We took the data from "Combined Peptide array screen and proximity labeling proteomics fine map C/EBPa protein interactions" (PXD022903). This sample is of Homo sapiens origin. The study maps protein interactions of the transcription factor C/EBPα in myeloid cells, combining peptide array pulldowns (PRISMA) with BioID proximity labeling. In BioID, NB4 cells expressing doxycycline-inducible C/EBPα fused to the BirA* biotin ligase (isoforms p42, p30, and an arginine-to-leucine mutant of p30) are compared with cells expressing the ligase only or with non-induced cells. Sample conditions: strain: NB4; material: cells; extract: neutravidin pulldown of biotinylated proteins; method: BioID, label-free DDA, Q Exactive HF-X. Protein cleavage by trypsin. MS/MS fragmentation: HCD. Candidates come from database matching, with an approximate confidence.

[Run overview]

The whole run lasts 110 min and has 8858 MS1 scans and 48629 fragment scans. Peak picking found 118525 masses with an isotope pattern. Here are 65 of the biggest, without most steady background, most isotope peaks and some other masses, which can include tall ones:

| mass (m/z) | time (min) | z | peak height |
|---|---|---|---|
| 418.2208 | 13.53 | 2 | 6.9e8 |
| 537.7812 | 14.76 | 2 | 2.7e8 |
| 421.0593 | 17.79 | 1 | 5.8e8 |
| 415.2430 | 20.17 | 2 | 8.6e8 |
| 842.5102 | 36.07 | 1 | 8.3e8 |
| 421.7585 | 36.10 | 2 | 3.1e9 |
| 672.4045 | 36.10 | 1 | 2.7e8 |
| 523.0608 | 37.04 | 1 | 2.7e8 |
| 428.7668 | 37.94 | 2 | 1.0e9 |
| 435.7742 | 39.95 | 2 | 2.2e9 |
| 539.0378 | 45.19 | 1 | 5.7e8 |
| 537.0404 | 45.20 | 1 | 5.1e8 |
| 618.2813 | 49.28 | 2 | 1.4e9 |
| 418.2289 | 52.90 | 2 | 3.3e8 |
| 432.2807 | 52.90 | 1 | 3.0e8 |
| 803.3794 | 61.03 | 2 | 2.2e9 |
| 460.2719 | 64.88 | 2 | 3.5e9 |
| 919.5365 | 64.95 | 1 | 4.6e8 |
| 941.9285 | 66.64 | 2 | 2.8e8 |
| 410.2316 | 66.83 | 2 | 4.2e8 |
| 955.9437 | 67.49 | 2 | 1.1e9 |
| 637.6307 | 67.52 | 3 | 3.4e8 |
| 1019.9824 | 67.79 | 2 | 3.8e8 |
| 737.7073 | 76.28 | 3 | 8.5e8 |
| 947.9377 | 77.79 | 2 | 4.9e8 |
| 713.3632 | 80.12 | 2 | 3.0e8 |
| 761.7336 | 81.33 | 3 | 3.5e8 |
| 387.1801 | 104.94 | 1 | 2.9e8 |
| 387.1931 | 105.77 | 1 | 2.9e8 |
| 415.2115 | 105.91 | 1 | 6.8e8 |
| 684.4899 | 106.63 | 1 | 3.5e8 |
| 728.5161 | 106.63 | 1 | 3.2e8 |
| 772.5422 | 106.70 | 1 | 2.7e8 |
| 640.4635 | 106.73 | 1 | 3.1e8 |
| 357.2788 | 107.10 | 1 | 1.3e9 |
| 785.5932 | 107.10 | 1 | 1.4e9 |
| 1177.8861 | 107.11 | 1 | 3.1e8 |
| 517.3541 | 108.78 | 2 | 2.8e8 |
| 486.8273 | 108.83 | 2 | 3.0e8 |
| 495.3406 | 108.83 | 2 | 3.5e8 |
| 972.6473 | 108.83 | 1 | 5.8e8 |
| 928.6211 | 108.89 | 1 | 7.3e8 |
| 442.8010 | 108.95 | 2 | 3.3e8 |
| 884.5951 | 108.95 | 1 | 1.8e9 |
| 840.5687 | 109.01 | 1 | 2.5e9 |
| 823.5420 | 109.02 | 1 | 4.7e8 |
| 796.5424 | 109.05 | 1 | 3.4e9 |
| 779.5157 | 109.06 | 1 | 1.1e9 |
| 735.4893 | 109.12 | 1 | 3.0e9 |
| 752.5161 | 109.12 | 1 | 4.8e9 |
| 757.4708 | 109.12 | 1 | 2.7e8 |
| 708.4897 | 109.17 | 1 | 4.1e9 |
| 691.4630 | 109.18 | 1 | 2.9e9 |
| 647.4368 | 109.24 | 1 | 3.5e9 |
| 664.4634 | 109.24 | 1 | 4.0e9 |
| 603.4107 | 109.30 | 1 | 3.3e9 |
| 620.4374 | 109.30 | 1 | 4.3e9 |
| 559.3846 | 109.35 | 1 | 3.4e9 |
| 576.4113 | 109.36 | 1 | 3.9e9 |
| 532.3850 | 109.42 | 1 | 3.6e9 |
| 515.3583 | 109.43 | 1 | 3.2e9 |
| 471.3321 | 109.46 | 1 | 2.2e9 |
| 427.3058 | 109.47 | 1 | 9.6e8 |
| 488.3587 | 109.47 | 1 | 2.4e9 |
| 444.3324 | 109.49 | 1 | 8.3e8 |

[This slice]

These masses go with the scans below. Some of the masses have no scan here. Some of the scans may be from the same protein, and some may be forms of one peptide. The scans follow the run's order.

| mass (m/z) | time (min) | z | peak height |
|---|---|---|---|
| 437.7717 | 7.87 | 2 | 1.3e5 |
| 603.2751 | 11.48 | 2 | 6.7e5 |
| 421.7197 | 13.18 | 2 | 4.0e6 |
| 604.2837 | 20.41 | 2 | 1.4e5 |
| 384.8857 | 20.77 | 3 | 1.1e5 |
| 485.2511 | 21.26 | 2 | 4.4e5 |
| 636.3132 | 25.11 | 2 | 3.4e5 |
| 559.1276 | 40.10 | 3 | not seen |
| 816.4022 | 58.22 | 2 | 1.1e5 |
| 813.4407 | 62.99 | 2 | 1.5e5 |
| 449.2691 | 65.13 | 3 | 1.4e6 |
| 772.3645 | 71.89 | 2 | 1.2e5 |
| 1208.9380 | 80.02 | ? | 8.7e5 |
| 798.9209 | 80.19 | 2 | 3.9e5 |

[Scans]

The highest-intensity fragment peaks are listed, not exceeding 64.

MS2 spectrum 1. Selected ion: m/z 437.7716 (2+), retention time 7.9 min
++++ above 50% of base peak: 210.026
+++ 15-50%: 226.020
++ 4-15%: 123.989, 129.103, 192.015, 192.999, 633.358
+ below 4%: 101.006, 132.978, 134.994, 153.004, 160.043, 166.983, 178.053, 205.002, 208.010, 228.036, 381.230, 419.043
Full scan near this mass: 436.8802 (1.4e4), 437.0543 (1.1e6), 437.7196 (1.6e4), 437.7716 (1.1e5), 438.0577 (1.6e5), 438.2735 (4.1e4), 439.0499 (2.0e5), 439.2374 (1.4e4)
Peak annotations:
ion	m/z
y6	633.36
y7²⁺	381.23
y1-H2O	129.10
Candidates: {"LKATQVSK": 0.90}
Protein: Gelsolin (GSN, P06396)

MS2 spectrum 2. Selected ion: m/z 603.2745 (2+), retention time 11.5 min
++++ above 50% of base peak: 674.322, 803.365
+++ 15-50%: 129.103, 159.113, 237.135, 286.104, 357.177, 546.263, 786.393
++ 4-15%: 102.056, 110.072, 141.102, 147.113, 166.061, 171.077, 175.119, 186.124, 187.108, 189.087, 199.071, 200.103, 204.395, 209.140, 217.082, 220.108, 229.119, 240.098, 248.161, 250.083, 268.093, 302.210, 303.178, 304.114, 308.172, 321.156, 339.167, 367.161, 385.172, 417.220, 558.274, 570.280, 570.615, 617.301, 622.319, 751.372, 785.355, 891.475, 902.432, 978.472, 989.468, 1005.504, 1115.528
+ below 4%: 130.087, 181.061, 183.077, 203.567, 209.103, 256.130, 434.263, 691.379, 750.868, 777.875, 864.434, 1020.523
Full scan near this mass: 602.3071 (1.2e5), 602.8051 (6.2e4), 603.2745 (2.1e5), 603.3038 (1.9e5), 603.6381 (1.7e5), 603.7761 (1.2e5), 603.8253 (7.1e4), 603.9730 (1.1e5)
Peak annotations:
ion	m/z
y1	175.12
y2	303.18
y3	417.22
y4	546.26
y5	617.30
y6	674.32
y7	803.37
y8	902.43
y9	989.47
b2	217.08
b3	304.11
y7-H2O	785.36
b2-H2O	199.07
b3-H2O	286.10
b4-H2O	385.17
a1	102.06
a2	189.09
int SV-CO	159.11
int SV	187.11
int VE	229.12
int VEGA	357.18
Candidates: {"ESSVEGAENQR": 0.99}
Protein: Nuclear receptor coactivator 3 (NCOA3, Q9Y6Q9)

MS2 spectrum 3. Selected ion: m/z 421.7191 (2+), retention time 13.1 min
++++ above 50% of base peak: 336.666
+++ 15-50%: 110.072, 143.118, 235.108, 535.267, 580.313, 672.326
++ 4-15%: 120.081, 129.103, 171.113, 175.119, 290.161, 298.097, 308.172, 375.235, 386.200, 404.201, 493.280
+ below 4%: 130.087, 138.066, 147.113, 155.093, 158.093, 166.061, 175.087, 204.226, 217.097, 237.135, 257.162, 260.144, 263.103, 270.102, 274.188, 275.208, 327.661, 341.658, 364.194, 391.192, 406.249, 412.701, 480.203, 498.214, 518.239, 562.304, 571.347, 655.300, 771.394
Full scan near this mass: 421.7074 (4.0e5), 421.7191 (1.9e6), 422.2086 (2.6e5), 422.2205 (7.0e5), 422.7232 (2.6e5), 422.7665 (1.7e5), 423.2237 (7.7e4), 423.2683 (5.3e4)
Peak annotations:
ion	m/z
y1	175.12
y4	535.27
y5	672.33
y5²⁺	336.67
y6	771.39
y6²⁺	386.20
b2	171.11
b3	308.17
y1-NH3	158.09
y4-NH3	518.24
y5-NH3	655.30
y5-H2O²⁺	327.66
b3-H2O	290.16
a2	143.12
int VH	237.14
int HSWS	498.21
imm(H)	110.07
Candidates: {"AVHSWSR": 0.95}
Protein: Coiled-coil domain-containing protein 71 (CCDC71, Q8IV32)

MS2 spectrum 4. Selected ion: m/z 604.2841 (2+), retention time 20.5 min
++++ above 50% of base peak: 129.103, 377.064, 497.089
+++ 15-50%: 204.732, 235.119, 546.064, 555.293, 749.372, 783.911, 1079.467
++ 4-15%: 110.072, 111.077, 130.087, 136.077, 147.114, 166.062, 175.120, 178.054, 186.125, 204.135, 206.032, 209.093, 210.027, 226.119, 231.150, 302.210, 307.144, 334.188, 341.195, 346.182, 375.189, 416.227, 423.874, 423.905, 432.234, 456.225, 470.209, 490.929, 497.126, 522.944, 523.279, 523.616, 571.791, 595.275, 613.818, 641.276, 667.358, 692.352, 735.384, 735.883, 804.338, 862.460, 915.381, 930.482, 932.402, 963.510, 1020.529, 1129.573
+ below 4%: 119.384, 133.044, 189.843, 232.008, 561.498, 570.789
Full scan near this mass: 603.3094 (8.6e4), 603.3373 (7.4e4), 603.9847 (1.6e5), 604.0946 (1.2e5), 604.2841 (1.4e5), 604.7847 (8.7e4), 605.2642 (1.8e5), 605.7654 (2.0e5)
Peak annotations:
ion	m/z
y1	147.11
y2	307.14
y3	470.21
y5	641.28
y6	804.34
y7	932.40
y8	1079.47
y1-H2O	129.10
y1-NH3	130.09
precursor-H2O²⁺	595.28
imm(C(cam))	133.04
imm(Y)	136.08
Candidates: {"KFQYGNYC(cam)K": 0.90}
Protein: 7SK snRNA methylphosphate capping enzyme (MEPCE, Q7L2J0)

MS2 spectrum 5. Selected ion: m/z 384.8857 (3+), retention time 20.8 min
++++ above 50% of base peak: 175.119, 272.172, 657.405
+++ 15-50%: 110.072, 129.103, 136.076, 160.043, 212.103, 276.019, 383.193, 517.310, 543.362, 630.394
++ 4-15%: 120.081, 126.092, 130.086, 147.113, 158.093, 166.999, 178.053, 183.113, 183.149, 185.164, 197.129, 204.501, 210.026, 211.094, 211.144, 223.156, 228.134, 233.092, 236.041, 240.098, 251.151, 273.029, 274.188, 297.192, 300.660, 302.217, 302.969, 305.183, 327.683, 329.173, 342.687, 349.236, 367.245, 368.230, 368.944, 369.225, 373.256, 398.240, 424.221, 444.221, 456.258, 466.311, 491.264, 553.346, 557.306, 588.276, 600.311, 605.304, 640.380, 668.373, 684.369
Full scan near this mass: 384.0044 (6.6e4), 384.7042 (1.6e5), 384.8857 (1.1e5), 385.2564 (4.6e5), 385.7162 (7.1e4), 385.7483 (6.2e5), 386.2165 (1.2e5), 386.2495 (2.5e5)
Peak annotations:
ion	m/z
y1	175.12
y5	600.31
y5²⁺	300.66
b3	367.25
b4	466.31
b5	553.35
y1-NH3	158.09
b3-H2O	349.24
Candidates: {"RIPVSPEQAR": 0.80, "another sequence or form": 0.20}
Protein: Actin-related protein 8 (ACTR8, Q9H981), if the peptide is right

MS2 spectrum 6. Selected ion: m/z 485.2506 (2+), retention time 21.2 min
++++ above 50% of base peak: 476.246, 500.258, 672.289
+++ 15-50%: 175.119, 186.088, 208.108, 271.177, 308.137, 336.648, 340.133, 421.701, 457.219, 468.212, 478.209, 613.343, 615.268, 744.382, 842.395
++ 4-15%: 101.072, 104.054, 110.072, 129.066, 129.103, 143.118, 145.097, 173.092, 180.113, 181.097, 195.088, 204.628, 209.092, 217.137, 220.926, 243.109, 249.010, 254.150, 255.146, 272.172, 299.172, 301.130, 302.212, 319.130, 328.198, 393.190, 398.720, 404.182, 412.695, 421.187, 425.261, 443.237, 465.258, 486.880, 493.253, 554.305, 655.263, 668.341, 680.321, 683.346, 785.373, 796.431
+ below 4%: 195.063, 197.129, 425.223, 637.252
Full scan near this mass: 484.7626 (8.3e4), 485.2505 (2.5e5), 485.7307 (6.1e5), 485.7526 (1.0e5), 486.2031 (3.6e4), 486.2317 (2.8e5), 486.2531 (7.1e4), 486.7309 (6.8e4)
Peak annotations:
ion	m/z
y1	175.12
y2	272.17
y4	443.24
y5	500.26
y6	613.34
y7	744.38
y2-NH3	255.15
y4-H2O	425.22
b2-H2O	208.11
b2-NH3	209.09
b3-NH3	340.13
b7-H2O	680.32
a1	101.07
precursor-H2O²⁺	476.25
imm(M)	104.05
Candidates: {"QPMLGGNPR": 0.99}
Protein: Nuclear receptor coactivator 3 (NCOA3, Q9Y6Q9)

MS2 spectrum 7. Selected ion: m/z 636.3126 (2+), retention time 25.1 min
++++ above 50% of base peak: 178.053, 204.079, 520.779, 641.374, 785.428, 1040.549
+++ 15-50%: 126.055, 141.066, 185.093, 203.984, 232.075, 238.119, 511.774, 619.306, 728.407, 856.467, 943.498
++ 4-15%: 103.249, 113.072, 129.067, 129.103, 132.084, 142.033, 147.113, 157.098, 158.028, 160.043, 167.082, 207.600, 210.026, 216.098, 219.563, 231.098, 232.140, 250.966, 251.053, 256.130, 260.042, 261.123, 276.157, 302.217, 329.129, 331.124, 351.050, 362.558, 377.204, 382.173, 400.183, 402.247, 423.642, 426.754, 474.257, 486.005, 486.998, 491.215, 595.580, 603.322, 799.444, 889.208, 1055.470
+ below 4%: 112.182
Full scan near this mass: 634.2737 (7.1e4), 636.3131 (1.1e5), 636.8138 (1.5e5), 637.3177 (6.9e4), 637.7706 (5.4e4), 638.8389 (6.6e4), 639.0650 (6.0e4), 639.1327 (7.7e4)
Peak annotations:
ion	m/z
y2	232.14
y4	402.25
y7	641.37
y8	728.41
y9	785.43
y10	856.47
y11	943.50
y12	1040.55
y12²⁺	520.78
b2	232.08
b3	329.13
y12-H2O²⁺	511.77
a2	204.08
int AG	129.07
int VG-CO	129.10
int VG	157.10
int PS-H2O	167.08
int PS	185.09
int SAG	216.10
int APS-H2O	238.12
int APS	256.13
int PSAGS	400.18
Candidates: {"C(cam)APSAGSPAAAVGR": 0.99}
Protein: 7SK snRNA methylphosphate capping enzyme (MEPCE, Q7L2J0)

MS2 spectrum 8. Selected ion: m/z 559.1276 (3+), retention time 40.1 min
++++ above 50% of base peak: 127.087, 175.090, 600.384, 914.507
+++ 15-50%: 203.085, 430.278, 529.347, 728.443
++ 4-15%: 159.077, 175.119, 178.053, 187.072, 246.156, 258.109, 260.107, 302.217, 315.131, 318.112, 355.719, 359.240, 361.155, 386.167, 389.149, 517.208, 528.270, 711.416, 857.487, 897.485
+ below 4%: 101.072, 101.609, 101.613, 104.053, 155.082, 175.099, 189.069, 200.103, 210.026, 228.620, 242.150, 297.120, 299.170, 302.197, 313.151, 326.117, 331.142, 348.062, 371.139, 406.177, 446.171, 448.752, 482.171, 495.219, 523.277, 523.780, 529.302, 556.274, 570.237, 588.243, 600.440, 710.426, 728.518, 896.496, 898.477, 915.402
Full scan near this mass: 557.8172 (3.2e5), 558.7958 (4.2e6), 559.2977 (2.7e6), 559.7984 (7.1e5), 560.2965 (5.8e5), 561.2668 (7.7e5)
Peak annotations: no ion series assigned
Candidates: no peptide assigned

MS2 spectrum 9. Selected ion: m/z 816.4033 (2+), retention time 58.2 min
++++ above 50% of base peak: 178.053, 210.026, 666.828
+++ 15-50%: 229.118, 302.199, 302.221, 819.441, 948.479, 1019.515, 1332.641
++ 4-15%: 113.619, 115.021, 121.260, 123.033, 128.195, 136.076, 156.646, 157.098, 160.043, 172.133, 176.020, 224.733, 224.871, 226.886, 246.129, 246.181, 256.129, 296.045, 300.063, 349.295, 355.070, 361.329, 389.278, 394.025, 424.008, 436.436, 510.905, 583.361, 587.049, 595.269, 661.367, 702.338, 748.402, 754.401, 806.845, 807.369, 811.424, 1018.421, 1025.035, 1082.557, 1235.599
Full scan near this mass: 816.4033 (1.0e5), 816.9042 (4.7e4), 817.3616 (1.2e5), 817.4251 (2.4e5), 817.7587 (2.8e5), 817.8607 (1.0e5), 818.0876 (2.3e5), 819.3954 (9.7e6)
Peak annotations:
ion	m/z
y2	246.18
y6	661.37
y7	748.40
y8	819.44
y9	948.48
y10	1019.52
y12	1235.60
y13	1332.64
y13²⁺	666.83
y14²⁺	702.34
b2	229.12
b6-H2O	595.27
int APS	256.13
Candidates: {"LDAPSEAEASC(cam)AALVK": 0.99}
Protein: Flap endonuclease 1 (FEN1, P39748)

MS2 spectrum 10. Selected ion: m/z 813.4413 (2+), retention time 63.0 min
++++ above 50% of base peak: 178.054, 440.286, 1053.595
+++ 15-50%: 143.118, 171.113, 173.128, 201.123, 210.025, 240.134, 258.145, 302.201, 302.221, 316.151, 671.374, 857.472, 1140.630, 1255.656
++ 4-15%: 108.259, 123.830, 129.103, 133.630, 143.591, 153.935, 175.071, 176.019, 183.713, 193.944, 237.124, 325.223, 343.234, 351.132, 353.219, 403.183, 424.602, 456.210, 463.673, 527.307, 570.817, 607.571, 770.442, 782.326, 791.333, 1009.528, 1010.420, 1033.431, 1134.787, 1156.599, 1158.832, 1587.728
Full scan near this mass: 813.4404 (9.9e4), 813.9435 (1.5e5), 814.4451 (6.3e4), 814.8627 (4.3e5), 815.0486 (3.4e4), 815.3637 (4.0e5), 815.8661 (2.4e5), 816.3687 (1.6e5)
Peak annotations:
ion	m/z
y3	343.23
y4	440.29
y7	671.37
y8	770.44
y9	857.47
y11	1053.60
y12	1140.63
y12²⁺	570.82
y13	1255.66
b2	171.11
b3	258.15
y1-H2O	129.10
y3-H2O	325.22
b3-H2O	240.13
b4-H2O	353.22
a2	143.12
int SL-CO	173.13
int SS	175.07
int SL	201.12
int SLD	316.15
int SLDS	403.18
Candidates: {"AVSLDSPVSVGSSPPVK": 0.99}
Protein: Nuclear receptor coactivator 3 (NCOA3, Q9Y6Q9)

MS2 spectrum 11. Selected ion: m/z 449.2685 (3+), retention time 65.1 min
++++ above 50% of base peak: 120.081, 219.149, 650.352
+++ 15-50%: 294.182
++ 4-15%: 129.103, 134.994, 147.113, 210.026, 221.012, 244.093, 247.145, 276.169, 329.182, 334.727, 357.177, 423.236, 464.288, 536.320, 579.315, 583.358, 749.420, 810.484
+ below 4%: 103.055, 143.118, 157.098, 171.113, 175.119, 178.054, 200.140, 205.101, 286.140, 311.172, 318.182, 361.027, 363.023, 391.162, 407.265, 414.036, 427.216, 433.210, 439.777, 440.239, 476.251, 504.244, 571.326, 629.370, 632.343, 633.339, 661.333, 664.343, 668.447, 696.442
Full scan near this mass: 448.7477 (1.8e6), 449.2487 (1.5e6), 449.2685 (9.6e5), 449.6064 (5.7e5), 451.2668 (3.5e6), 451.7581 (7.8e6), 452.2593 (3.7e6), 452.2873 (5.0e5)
Peak annotations:
ion	m/z
y1	175.12
y2	276.17
y3	423.24
y4	536.32
a2	157.10
imm(F)	120.08
Candidates: {"SPLAALGLSLFTR": 0.90}
Protein: Monocarboxylate transporter 11 (SLC16A11, Q8NCK7)

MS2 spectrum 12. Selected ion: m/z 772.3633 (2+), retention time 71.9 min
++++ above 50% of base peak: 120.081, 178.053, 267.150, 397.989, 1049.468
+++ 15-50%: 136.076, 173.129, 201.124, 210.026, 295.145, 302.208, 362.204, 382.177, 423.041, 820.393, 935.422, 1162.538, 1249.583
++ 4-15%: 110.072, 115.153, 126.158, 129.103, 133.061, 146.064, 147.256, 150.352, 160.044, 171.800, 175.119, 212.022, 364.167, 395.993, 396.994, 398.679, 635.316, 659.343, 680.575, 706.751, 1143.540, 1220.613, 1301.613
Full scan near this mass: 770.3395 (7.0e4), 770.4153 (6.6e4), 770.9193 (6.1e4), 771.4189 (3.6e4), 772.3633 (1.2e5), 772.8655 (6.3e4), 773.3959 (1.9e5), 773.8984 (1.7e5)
Peak annotations:
ion	m/z
y3	362.20
y5	635.32
y7	820.39
y8	935.42
y9	1049.47
y11	1249.58
b2	295.15
b3	382.18
y1-H2O	129.10
b3-H2O	364.17
a2	267.15
int SL-CO	173.13
int SL	201.12
imm(F)	120.08
Candidates: {"FFSLNDGQSWSQK": 0.99}
Protein: Nuclear receptor coactivator 3 (NCOA3, Q9Y6Q9)

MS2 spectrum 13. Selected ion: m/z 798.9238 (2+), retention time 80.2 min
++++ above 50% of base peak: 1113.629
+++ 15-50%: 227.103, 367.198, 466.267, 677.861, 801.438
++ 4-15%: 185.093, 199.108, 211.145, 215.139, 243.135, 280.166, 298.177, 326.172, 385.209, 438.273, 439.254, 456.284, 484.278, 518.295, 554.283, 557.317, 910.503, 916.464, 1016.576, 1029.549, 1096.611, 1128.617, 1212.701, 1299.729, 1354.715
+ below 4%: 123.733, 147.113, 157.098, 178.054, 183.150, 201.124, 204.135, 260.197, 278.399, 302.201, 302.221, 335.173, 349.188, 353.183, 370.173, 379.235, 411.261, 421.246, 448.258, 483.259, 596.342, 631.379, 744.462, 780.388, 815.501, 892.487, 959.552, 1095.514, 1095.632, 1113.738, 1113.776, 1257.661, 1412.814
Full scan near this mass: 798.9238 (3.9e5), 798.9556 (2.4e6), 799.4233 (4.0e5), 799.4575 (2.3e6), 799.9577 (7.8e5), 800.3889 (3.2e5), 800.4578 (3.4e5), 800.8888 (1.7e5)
Peak annotations:
ion	m/z
y1	147.11
y2	260.20
y7	801.44
y8	916.46
y9	1029.55
y10	1128.62
y11	1257.66
y12	1354.72
y12²⁺	677.86
b2	243.14
a2	215.14
Candidates: {"LEPEVLDPESVELK": 0.99}
Protein: Flap endonuclease 1 (FEN1, P39748)

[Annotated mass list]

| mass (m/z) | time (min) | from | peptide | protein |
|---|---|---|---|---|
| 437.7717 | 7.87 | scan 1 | LKATQVSK | GSN |
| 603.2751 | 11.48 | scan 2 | ESSVEGAENQR | NCOA3 |
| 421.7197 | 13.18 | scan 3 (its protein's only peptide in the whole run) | AVHSWSR | CCDC71 (rests on one peptide) |
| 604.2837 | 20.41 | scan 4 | KFQYGNYC(cam)K | MEPCE |
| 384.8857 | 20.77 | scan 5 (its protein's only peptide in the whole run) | RIPVSPEQAR (uncertain) | ACTR8, if the peptide is right (rests on one peptide) |
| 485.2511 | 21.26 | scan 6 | QPMLGGNPR | NCOA3 |
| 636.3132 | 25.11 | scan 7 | C(cam)APSAGSPAAAVGR | MEPCE |
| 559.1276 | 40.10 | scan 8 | not assigned | - |
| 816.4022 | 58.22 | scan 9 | LDAPSEAEASC(cam)AALVK | FEN1 |
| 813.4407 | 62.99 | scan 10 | AVSLDSPVSVGSSPPVK | NCOA3 |
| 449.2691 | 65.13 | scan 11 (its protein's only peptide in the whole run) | SPLAALGLSLFTR | SLC16A11 (rests on one peptide) |
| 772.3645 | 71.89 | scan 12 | FFSLNDGQSWSQK | NCOA3 |
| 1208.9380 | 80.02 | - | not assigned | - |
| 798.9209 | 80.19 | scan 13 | LEPEVLDPESVELK | FEN1 |

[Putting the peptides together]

- Scans 2, 6, 10 and 12: 4 peptides of Nuclear receptor coactivator 3 (NCOA3, Q9Y6Q9). These scans cover residues 304-316, 600-610, 855-871 and 882-890 of its 1424 residues.
- Scans 4 and 7: 2 peptides of 7SK snRNA methylphosphate capping enzyme (MEPCE, Q7L2J0). These scans cover residues 54-67 and 412-420 of its 689 residues.
- Scans 9 and 13: 2 peptides of Flap endonuclease 1 (FEN1, P39748). These scans cover residues 153-168 and 284-297 of its 380 residues.